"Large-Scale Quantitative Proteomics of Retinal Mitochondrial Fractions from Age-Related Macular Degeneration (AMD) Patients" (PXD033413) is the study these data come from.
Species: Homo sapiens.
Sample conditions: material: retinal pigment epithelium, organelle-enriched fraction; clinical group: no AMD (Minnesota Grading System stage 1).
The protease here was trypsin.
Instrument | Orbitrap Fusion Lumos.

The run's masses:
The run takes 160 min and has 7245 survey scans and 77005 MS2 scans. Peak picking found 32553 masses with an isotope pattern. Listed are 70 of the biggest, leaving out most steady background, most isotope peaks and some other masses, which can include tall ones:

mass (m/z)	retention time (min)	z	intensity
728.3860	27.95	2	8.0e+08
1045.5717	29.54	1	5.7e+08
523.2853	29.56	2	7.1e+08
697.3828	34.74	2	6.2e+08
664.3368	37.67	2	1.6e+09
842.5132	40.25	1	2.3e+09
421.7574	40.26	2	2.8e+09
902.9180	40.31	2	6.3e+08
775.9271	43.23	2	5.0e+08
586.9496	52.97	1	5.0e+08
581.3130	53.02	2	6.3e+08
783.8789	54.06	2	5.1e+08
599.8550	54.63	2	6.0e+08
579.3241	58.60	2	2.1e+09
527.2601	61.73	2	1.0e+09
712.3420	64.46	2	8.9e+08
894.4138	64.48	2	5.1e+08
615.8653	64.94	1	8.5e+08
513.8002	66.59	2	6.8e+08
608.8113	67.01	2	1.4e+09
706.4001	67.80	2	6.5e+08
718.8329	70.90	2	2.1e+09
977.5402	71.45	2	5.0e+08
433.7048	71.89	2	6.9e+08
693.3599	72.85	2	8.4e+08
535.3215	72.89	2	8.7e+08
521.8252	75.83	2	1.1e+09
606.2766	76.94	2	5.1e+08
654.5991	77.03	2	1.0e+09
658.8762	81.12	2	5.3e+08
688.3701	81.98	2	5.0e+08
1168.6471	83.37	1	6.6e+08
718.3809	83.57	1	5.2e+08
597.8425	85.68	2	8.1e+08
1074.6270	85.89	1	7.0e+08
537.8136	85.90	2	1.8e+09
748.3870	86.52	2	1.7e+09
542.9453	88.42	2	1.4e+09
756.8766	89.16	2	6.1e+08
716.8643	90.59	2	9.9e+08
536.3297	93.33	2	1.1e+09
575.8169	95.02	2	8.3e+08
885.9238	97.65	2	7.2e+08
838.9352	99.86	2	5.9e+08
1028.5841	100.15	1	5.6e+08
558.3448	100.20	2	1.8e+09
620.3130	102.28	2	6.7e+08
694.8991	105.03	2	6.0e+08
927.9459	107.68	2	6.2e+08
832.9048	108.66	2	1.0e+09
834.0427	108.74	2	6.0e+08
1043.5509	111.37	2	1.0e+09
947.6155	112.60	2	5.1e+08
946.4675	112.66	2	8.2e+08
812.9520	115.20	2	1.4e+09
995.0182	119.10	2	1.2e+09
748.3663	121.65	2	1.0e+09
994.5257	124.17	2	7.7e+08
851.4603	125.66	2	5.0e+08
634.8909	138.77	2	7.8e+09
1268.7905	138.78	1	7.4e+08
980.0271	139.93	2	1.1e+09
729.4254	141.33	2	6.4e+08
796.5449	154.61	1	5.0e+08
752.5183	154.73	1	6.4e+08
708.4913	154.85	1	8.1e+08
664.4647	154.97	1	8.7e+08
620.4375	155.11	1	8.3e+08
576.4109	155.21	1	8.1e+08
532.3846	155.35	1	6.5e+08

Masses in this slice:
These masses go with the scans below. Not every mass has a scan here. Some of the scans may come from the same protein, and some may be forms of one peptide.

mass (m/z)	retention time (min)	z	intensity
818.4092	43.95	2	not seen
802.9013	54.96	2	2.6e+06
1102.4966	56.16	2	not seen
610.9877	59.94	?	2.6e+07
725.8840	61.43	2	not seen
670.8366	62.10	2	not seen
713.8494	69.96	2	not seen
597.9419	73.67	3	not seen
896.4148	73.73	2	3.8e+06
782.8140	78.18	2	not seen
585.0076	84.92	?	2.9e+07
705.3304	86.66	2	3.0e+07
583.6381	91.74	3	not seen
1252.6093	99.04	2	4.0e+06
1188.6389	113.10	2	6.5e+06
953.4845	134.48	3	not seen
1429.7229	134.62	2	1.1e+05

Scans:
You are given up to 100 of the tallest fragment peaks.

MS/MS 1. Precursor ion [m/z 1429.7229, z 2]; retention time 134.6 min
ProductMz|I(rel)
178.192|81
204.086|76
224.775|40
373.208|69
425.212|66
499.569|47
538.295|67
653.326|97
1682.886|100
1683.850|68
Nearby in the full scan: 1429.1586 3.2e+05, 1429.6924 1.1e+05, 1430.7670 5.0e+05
Rank 1: SLSHIDPDVLYPSLNVTSFDSVVPEK
How sure: 60%
Close rivals: n/a
Protein: Alpha-1,3/1,6-mannosyltransferase ALG2 (ALG2, Q9H553), if the peptide is right
Fragment matches:
y3+ 373.208
b4+ 425.212
b5+ 538.295
b6+ 653.326

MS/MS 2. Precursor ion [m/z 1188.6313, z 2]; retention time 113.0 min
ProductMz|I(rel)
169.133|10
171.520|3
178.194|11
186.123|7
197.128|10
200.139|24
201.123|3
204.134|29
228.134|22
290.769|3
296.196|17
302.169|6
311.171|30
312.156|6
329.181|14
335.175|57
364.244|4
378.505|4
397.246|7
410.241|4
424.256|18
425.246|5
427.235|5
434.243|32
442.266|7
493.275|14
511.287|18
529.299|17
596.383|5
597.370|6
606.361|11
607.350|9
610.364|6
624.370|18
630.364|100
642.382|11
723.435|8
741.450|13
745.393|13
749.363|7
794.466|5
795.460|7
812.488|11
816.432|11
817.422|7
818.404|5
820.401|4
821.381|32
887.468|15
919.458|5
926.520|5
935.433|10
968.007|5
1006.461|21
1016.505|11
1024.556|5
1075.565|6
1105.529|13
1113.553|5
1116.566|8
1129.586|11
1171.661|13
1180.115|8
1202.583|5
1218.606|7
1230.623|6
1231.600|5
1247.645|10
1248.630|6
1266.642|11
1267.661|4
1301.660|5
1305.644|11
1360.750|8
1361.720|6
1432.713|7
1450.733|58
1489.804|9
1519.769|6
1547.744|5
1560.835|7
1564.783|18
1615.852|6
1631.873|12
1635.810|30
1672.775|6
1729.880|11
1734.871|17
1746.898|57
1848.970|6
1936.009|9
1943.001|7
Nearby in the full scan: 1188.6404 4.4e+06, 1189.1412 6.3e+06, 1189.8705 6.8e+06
Rank 1: NITLSLVANPSHLEAADPVVMGK
How sure: 99%
Close rivals: n/a
Protein: 2-oxoglutarate dehydrogenase complex component E1 (OGDH, Q02218)
Fragment matches:
y2+ 204.134
y3+ 335.175
y4+ 434.243
y6+ 630.364
y7+ 745.393
y8+ 816.432
y9+ 887.468
y10+ 1016.505
y11+ 1129.586
y12+ 1266.642
y14+ 1450.733
y15+ 1564.783
y16+ 1635.810
y16++ 818.404
y17+ 1734.871
y19++ 968.007
y20++ 1024.556
b2+ 228.134
b3+ 329.181
b4+ 442.266
b5+ 529.299
b6+ 642.382
b7+ 741.450
b8+ 812.488
b9+ 926.520
b13+ 1360.750
b14+ 1489.804
b15+ 1560.835
b16+ 1631.873
b17+ 1746.898
b19+ 1943.001
y2-H2O+ 186.123
y12-H2O+ 1248.630
y14-H2O+ 1432.713
y15-NH3+ 1547.744
b3-H2O+ 311.171
b3-NH3+ 312.156
b4-H2O+ 424.256
b4-NH3+ 425.246
b5-H2O+ 511.287
b6-H2O+ 624.370
b7-H2O+ 723.435
b8-H2O+ 794.466
b8-NH3+ 795.460
b17-NH3+ 1729.880
a2+ 200.139
p-NH3++ 1180.115
int(PV-CO) 169.133
int(PV) 197.128
int(LS) 201.123
int(PVV) 296.196
int(TLS) 302.169
int(PVVM) 427.235

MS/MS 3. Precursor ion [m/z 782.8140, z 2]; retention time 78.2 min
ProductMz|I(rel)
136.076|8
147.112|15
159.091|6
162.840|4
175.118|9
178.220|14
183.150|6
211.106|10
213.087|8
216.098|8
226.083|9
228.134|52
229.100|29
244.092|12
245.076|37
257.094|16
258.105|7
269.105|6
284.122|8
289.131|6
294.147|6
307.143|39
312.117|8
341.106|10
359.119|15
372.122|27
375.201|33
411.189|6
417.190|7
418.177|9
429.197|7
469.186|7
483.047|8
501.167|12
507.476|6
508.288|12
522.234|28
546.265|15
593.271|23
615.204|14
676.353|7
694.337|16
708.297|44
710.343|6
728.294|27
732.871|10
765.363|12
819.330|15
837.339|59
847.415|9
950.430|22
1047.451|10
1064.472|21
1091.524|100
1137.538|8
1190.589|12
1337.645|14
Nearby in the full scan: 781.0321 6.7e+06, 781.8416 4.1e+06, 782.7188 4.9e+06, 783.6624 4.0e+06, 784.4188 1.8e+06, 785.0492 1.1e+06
Rank 1: C[Pyro-carbamidomethyl]LDENLEDASQC[Carbamidomethyl]K
How sure: 75%
Close rivals: n/a
Protein: Cytochrome c oxidase assembly factor 6 homolog (COA6, Q5JTJ3), if the peptide is right
Fragment matches:
y1+ 147.112
y2+ 307.143
y4+ 522.234
y5+ 593.271
y6+ 708.297
y7+ 837.339
y8+ 950.430
y9+ 1064.472
b2+ 257.094
b3+ 372.122
b4+ 501.167
b5+ 615.204
b6+ 728.294
y2-H2O+ 289.131
y3-H2O+ 417.190
y3-NH3+ 418.177
y7-H2O+ 819.330
y9-NH3+ 1047.451
a2+ 229.100
int(SQ) 216.098
int(EN-H2O) 226.083
int(NL) 228.134
int(EN) 244.092
int(DE) 245.076
int(DEN-H2O) 341.106
int(DEN) 359.119
int(LEDA) 429.197

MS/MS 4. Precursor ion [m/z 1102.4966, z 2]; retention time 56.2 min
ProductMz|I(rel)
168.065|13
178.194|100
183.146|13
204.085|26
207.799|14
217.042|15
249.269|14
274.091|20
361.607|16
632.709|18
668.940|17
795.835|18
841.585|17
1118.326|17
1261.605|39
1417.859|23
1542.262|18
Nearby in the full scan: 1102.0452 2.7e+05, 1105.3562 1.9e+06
Rank 1: EEPLSEEEPC[Carbamidomethyl]TSTAIASPEK
How sure: 60%
Close rivals: n/a
Protein: Nucleolar protein 58 (NOP58, Q9Y2X3), if the peptide is right
Fragment matches:
y12+ 1261.605

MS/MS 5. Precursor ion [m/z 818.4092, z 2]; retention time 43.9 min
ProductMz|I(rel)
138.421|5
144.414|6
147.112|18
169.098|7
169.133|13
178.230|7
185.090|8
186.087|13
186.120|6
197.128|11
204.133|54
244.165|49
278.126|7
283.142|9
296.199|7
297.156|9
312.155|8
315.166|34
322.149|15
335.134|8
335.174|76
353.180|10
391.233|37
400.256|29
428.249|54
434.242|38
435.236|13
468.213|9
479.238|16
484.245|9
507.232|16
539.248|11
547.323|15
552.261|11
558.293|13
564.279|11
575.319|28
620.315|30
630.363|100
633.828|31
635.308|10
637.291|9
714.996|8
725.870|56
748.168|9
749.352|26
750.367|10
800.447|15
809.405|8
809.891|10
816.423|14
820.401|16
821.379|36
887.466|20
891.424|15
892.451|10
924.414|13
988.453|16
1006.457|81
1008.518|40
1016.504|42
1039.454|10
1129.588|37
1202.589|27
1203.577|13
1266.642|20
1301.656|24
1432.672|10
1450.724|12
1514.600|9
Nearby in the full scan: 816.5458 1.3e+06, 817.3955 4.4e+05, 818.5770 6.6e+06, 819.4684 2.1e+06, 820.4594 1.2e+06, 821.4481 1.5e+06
Compared with scan 2, this peptide measures about 740.44 Da lighter. Recurring here: that scan's y4+, y6+, y8+, y9+, y10+, y11+, y12+ and y14+. Moved by the same mass: that scan's b13+ to 620.315 (b6+ here), b14+ to 749.352 (b7+ here), b15+ to 820.401 (b8+ here), b16+ to 891.424 (b9+ here), b17+ to 1006.457 (b10+ here).
Rank 1: ANPSHLEAADPVVMGK
How sure: 99%
Close rivals: n/a
Protein: 2-oxoglutarate dehydrogenase complex component E1 (OGDH, Q02218)
Fragment matches:
y1+ 147.112
y2+ 204.133
y3+ 335.174
y4+ 434.242
y6+ 630.363
y8+ 816.423
y9+ 887.466
y10+ 1016.504
y11+ 1129.588
y12+ 1266.642
y12++ 633.828
y14+ 1450.724
y14++ 725.870
b2+ 186.087
b3+ 283.142
b5+ 507.232
b6+ 620.315
b7+ 749.352
b8+ 820.401
b9+ 891.424
b10+ 1006.457
b11++ 552.261
b12+ 1202.589
b13+ 1301.656
b14+ 1432.672
y9-H2O++ 435.236
b10-H2O+ 988.453
a5+ 479.238
p-H2O++ 809.405
p-NH3++ 809.891
int(PV-CO) 169.133
int(PS) 185.090
int(PV) 197.128
int(PVV) 296.199
int(DPV) 312.155
int(PSH) 322.149
int(PSHLE) 564.279

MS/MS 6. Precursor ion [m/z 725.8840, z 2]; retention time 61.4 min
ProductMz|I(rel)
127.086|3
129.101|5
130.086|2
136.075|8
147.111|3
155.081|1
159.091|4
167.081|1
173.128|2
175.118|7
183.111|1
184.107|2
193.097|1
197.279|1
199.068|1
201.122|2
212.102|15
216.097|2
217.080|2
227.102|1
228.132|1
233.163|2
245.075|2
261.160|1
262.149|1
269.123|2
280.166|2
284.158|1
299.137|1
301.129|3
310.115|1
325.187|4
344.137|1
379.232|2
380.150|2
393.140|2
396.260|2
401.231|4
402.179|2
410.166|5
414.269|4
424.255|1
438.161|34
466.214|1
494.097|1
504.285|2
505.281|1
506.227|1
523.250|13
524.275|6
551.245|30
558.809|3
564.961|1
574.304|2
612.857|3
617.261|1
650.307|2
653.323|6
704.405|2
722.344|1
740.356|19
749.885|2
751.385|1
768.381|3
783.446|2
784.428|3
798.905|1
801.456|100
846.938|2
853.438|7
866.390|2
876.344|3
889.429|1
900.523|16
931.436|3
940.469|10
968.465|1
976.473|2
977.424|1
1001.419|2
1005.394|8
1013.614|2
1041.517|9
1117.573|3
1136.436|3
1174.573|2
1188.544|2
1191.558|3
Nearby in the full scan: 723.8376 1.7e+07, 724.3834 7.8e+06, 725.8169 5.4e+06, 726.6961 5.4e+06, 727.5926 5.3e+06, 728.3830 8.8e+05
Rank 1: [Glu->pyro-Glu]-EDPNLVPSISNKR
How sure: 75%
Close rivals: n/a
Protein: Cytochrome c oxidase subunit 5B, mitochondrial (COX5B, P10606), if the peptide is right
Fragment matches:
y1+ 175.118
y4+ 504.285
y6+ 704.405
y7+ 801.456
y7++ 401.231
y8+ 900.523
y9+ 1013.614
y11++ 612.857
b4+ 438.161
b5+ 551.245
b6+ 650.307
y7-H2O+ 783.446
y7-NH3+ 784.428
a2+ 199.068
a4+ 410.166
a5+ 523.250
int(SI-CO) 173.128
int(SI-H2O) 183.111
int(PN-CO) 184.107
int(SI) 201.122
int(PN) 212.102
int(NL) 228.132
int(VPS) 284.158
int(PNL) 325.187
int(PNLV) 424.255

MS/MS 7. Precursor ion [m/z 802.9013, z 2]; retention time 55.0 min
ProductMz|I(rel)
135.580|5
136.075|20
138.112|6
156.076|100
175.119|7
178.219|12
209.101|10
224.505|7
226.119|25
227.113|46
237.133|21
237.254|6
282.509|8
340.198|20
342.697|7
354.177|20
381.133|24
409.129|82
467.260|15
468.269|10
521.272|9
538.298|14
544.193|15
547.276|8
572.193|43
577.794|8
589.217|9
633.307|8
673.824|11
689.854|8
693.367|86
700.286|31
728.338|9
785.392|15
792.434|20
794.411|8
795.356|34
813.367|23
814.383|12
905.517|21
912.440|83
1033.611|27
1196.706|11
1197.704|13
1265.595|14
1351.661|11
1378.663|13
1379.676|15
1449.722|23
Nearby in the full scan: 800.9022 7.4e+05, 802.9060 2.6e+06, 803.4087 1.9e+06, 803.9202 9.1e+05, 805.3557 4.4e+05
Rank 1: C[Pyro-carbamidomethyl]GAHYKLVPQQLAH
How sure: 70%
Close rivals: n/a
Protein: Cytochrome c oxidase subunit 5B, mitochondrial (COX5B, P10606), if the peptide is right
Fragment matches:
y1+ 156.076
y2+ 227.113
y3+ 340.198
y6+ 693.367
y7+ 792.434
y8+ 905.517
y9+ 1033.611
b4+ 409.129
b5+ 572.193
b6+ 700.286
b7+ 813.367
b8+ 912.440
b11+ 1265.595
b11++ 633.307
b12++ 689.854
b13+ 1449.722
y2-H2O+ 209.101
b7-H2O+ 795.356
a4+ 381.133
a5+ 544.193
int(PQ) 226.119
int(PQQ) 354.177
int(PQQL) 467.260
int(PQQLA) 538.298
Y immonium 136.075

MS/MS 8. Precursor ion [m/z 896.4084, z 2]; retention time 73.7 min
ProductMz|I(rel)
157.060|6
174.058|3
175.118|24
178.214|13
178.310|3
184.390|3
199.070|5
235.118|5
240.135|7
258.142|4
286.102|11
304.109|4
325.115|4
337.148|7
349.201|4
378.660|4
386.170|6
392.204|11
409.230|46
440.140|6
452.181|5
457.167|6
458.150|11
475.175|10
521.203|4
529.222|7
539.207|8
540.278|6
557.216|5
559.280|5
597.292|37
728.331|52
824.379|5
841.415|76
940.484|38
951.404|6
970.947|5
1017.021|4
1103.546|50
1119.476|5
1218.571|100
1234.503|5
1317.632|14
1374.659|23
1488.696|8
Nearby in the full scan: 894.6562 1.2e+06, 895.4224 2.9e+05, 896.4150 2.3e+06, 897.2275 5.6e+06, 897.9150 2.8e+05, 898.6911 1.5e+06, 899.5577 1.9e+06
Rank 1: SSENGVDYVIMGMPHR
How sure: 99%
Close rivals: n/a
Protein: 2-oxoglutarate dehydrogenase complex component E1 (OGDH, Q02218)
Fragment matches:
y1+ 175.118
y3+ 409.230
y5+ 597.292
y6+ 728.331
y7+ 841.415
y8+ 940.484
y9+ 1103.546
y10+ 1218.571
y11+ 1317.632
y12+ 1374.659
y13+ 1488.696
b3+ 304.109
b5+ 475.175
b9+ 951.404
y3-NH3+ 392.204
y7-NH3+ 824.379
b2-H2O+ 157.060
b3-H2O+ 286.102
b5-H2O+ 457.167
b5-NH3+ 458.150
b6-NH3+ 557.216
int(PH) 235.118

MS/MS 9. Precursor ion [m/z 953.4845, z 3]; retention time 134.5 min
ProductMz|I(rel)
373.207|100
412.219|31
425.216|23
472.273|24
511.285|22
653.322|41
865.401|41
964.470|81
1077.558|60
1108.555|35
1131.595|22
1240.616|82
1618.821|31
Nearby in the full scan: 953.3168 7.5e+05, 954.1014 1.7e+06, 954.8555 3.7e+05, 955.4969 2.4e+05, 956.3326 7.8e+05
Rank 1: SLSHIDPDVLYPSLNVTSFDSVVPEK
How sure: 90%
Close rivals: n/a
Protein: Alpha-1,3/1,6-mannosyltransferase ALG2 (ALG2, Q9H553)
Fragment matches:
y3+ 373.207
y4+ 472.273
y10+ 1108.555
y15+ 1618.821
b4+ 425.216
b6+ 653.322
b8+ 865.401
b9+ 964.470
b10+ 1077.558
b11+ 1240.616
int(PSLN) 412.219
int(PSLNV) 511.285

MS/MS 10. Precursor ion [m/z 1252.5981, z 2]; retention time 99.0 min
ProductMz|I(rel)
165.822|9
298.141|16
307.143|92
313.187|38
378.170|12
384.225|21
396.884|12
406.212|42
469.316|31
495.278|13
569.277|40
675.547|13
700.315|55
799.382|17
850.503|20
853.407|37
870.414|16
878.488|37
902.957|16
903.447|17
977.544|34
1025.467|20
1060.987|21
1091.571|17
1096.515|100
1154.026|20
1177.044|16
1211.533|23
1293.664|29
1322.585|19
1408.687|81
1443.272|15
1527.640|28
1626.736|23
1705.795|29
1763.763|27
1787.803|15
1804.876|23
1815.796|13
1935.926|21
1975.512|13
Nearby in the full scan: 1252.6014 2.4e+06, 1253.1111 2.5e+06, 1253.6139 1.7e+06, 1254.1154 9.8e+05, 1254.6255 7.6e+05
Rank 1: VVNAPIFHVNSDDPEAVMYVC[Carbamidomethyl]K
How sure: 99%
Close rivals: n/a
Protein: 2-oxoglutarate dehydrogenase complex component E1 (OGDH, Q02218)
Fragment matches:
y2+ 307.143
y3+ 406.212
y4+ 569.277
y5+ 700.315
y6+ 799.382
y7+ 870.414
y9+ 1096.515
y10+ 1211.533
y13+ 1527.640
y14+ 1626.736
y15+ 1763.763
y18++ 1060.987
b3+ 313.187
b4+ 384.225
b8+ 878.488
b9+ 977.544
b12+ 1293.664
b13+ 1408.687
b16+ 1705.795
b16++ 853.407
b17+ 1804.876
b17++ 902.957
b18+ 1935.926
int(PEA) 298.141

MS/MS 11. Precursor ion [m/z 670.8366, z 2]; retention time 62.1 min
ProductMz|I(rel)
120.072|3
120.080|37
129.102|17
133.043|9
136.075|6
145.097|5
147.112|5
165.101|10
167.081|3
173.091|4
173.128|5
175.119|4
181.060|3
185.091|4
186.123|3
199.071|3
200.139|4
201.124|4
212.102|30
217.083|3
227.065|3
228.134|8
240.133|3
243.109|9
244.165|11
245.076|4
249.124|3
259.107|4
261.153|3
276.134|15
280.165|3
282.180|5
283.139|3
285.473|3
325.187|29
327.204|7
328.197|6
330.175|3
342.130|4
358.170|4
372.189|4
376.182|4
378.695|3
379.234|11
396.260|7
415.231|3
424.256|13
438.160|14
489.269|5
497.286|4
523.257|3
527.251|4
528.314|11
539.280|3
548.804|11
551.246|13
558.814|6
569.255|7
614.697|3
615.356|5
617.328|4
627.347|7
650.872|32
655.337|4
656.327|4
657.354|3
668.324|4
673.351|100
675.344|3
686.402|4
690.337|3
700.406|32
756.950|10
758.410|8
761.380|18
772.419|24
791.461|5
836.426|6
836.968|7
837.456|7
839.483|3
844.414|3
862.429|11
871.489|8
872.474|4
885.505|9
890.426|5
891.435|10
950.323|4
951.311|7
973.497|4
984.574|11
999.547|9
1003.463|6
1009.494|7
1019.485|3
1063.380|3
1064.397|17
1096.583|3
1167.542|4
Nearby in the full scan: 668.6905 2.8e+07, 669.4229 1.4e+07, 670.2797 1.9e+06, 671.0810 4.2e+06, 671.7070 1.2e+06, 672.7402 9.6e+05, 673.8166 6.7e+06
Rank 1: EDPNLVPSIS[Formyl]NK
How sure: 90%
Close rivals: n/a
Protein: Cytochrome c oxidase subunit 5B, mitochondrial (COX5B, P10606)
Fragment matches:
y1+ 147.112
y2+ 261.153
y3+ 376.182
y4+ 489.269
y6+ 673.351
y7+ 772.419
y8+ 885.505
y9+ 999.547
y10++ 548.804
b2+ 245.076
b3+ 342.130
b5+ 569.255
b6+ 668.324
y1-H2O+ 129.102
y3-H2O+ 358.170
y6-H2O+ 655.337
y6-NH3+ 656.327
b2-H2O+ 227.065
b4-H2O+ 438.160
b5-H2O+ 551.246
a2+ 217.083
int(PNL) 325.187
int(NLV) 327.204
int(PNLV) 424.256

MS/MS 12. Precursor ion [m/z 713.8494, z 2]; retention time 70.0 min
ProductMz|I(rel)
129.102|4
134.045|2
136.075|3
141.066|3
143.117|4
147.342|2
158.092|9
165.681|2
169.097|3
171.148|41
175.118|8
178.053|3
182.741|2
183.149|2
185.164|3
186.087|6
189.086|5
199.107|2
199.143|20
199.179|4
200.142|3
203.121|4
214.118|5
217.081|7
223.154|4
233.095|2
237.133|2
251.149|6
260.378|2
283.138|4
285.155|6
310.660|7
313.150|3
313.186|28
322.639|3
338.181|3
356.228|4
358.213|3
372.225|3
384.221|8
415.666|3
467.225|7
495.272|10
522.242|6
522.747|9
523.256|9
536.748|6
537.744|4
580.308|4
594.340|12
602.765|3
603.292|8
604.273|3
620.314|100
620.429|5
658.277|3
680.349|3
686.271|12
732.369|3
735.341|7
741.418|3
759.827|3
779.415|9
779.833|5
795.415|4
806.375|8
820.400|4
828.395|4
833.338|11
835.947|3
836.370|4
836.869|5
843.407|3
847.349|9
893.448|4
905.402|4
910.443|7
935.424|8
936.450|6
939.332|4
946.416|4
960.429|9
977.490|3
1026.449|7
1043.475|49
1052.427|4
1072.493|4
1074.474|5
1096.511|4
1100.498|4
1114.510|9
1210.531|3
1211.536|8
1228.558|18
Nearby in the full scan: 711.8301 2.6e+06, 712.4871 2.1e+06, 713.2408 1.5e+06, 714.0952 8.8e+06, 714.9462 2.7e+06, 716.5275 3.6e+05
Against scan 10, this peptide measures about 1077.50 Da lighter. Shared peaks include that scan's b3+ and b4+. Moved by the same mass, divided by the ion's charge: that scan's y15+ to 686.271 (y6+ here), y18++ to 522.242 (y9++ here).
Rank 1: VVNAPIFHVNSDD
How sure: 99%
Close rivals: n/a
Protein: 2-oxoglutarate dehydrogenase complex component E1 (OGDH, Q02218)
Fragment matches:
y1+ 134.045
y6+ 686.271
y7+ 833.338
y8+ 946.416
y9+ 1043.475
y9++ 522.242
y10+ 1114.510
y11+ 1228.558
b2+ 199.143
b3+ 313.186
b4+ 384.221
b7+ 741.418
y9-NH3+ 1026.449
y10-H2O+ 1096.511
y11-H2O+ 1210.531
y11-NH3+ 1211.536
a2+ 171.148
a4+ 356.228
int(NAP) 283.138
int(VNA) 285.155
int(PIF) 358.213
int(PIFH) 495.272
int(PIFHV) 594.340

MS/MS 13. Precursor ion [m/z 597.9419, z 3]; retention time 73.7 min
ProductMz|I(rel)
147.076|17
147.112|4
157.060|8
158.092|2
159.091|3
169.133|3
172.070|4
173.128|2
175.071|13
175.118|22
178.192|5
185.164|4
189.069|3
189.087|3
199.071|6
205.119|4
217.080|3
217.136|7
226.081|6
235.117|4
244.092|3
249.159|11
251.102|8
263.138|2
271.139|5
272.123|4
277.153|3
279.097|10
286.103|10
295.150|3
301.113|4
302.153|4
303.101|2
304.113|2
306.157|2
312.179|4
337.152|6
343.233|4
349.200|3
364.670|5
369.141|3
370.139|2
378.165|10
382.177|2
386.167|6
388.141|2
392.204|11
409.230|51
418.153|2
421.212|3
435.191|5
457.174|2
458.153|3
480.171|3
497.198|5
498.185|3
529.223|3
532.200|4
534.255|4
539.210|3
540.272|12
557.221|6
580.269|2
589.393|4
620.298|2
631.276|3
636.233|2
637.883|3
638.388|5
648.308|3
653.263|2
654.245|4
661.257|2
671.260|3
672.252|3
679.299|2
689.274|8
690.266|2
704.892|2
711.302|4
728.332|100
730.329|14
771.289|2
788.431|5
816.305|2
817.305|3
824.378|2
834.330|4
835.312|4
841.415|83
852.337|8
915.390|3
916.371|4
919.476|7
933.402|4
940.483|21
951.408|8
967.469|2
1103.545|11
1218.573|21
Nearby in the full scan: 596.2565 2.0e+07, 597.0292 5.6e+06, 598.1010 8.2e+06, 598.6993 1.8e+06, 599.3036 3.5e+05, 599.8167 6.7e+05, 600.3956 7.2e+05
Same neutral mass as scan 8, at another charge and at about the same time. The peaks in common include scan 8's b9+, y1+, y3+, y6+, y7+, y8+, y9+ and y10+.
Rank 1: SSENGVDYVIMGMPHR
How sure: 99%
Close rivals: n/a
Protein: 2-oxoglutarate dehydrogenase complex component E1 (OGDH, Q02218)
Fragment matches:
y1+ 175.118
y2+ 312.179
y3+ 409.230
y3++ 205.119
y4+ 540.272
y6+ 728.332
y6++ 364.670
y7+ 841.415
y7++ 421.212
y8+ 940.483
y9+ 1103.545
y10+ 1218.573
b2+ 175.071
b3+ 304.113
b4+ 418.153
b7+ 689.274
b8+ 852.337
b9+ 951.408
y1-NH3+ 158.092
y2-NH3+ 295.150
y3-NH3+ 392.204
y5-NH3+ 580.269
y6-NH3+ 711.302
y7-NH3+ 824.378
b2-H2O+ 157.060
b3-H2O+ 286.103
b5-NH3+ 458.153
b6-NH3+ 557.221
b7-H2O+ 671.260
b7-NH3+ 672.252
b8-H2O+ 834.330
b8-NH3+ 835.312
b9-H2O+ 933.402
a2+ 147.076
int(NG) 172.070
int(MG) 189.069
int(SE-CO) 189.087
int(SE-H2O) 199.071
int(SE) 217.080
int(EN-H2O) 226.081
int(PH) 235.117
int(EN) 244.092
int(DY-CO) 251.102
int(YV) 263.138
int(NGV) 271.139
int(GVD) 272.123
int(DY) 279.097
int(ENG) 301.113
int(IMG) 302.153
int(VDY) 378.165
int(NGVD) 386.167

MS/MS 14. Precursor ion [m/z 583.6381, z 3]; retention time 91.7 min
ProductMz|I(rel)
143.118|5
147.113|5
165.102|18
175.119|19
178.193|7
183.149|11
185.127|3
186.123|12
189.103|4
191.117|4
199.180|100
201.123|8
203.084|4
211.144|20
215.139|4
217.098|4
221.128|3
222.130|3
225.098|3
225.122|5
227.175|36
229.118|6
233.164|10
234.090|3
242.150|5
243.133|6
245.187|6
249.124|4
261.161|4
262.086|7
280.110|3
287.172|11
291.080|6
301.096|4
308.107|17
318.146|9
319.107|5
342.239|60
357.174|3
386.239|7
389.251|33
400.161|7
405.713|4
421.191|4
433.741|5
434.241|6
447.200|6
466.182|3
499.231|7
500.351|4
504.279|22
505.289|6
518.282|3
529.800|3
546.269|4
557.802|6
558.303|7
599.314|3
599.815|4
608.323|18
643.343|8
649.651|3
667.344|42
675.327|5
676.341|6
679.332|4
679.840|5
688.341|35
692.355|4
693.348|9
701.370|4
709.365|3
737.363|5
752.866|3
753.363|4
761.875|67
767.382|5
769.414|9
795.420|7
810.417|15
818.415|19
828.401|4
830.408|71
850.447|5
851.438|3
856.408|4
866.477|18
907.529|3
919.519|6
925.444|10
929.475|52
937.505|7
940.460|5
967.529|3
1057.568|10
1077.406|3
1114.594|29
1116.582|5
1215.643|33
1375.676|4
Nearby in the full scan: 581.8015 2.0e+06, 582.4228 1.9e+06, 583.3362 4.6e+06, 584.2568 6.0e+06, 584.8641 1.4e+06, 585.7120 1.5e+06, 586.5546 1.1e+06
Rank 1: LLFC[Carbamidomethyl]TGKVYYDLTR
How sure: 99%
Close rivals: n/a
Protein: 2-oxoglutarate dehydrogenase complex component E1 (OGDH, Q02218)
Fragment matches:
y1+ 175.119
y3+ 389.251
y4+ 504.279
y5+ 667.344
y6+ 830.408
y7+ 929.475
y8+ 1057.568
y9+ 1114.594
y9++ 557.802
y10+ 1215.643
y10++ 608.323
y11+ 1375.676
y11++ 688.341
y12++ 761.875
y13++ 818.415
b2+ 227.175
b6+ 692.355
b8+ 919.519
y3-H2O++ 186.123
y10-H2O++ 599.314
y10-NH3++ 599.815
y11-H2O++ 679.332
y12-H2O++ 752.866
y12-NH3++ 753.363
a2+ 199.180
int(DL-CO) 201.123
int(LT) 215.139
int(DL) 229.118
int(LF-CO) 233.164
int(C[Carbamidomethyl]T-CO) 234.090
int(LF) 261.161
int(C[Carbamidomethyl]T) 262.086
int(FC[Carbamidomethyl]-CO) 280.110
int(TGK) 287.172
int(C[Carbamidomethyl]TG-H2O) 301.096
int(FC[Carbamidomethyl]) 308.107
int(C[Carbamidomethyl]TG) 319.107
int(TGKV) 386.239
int(LFC[Carbamidomethyl]) 421.191
int(C[Carbamidomethyl]TGK) 447.200
y9++ isotope 558.303
y11-H2O++ isotope 679.840

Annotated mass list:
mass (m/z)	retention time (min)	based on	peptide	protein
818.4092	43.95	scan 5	ANPSHLEAADPVVMGK	OGDH
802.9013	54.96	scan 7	C[Pyro-carbamidomethyl]GAHYKLVPQQLAH (uncertain)	COX5B, if the peptide is right
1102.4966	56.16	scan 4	EEPLSEEEPC[Carbamidomethyl]TSTAIASPEK (uncertain)	NOP58, if the peptide is right
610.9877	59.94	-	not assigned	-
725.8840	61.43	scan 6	[Glu->pyro-Glu]-EDPNLVPSISNKR (uncertain)	COX5B, if the peptide is right
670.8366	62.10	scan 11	EDPNLVPSIS[Formyl]NK	COX5B
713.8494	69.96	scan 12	VVNAPIFHVNSDD	OGDH
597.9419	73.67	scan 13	SSENGVDYVIMGMPHR	OGDH
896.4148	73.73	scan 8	SSENGVDYVIMGMPHR	OGDH
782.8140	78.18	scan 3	C[Pyro-carbamidomethyl]LDENLEDASQC[Carbamidomethyl]K (uncertain)	COA6, if the peptide is right
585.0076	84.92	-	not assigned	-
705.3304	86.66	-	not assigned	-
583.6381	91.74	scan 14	LLFC[Carbamidomethyl]TGKVYYDLTR	OGDH
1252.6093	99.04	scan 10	VVNAPIFHVNSDDPEAVMYVC[Carbamidomethyl]K	OGDH
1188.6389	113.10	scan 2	NITLSLVANPSHLEAADPVVMGK	OGDH
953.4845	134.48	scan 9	SLSHIDPDVLYPSLNVTSFDSVVPEK	ALG2
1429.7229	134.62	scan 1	SLSHIDPDVLYPSLNVTSFDSVVPEK (uncertain)	ALG2, if the peptide is right

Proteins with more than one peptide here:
- Scans 2, 5, 8, 10, 12, 13 and 14: 6 peptides of 2-oxoglutarate dehydrogenase complex component E1 (OGDH, Q02218). These scans cover residues 297-312, 365-387, 467-488 and 901-914 of its 1023 residues.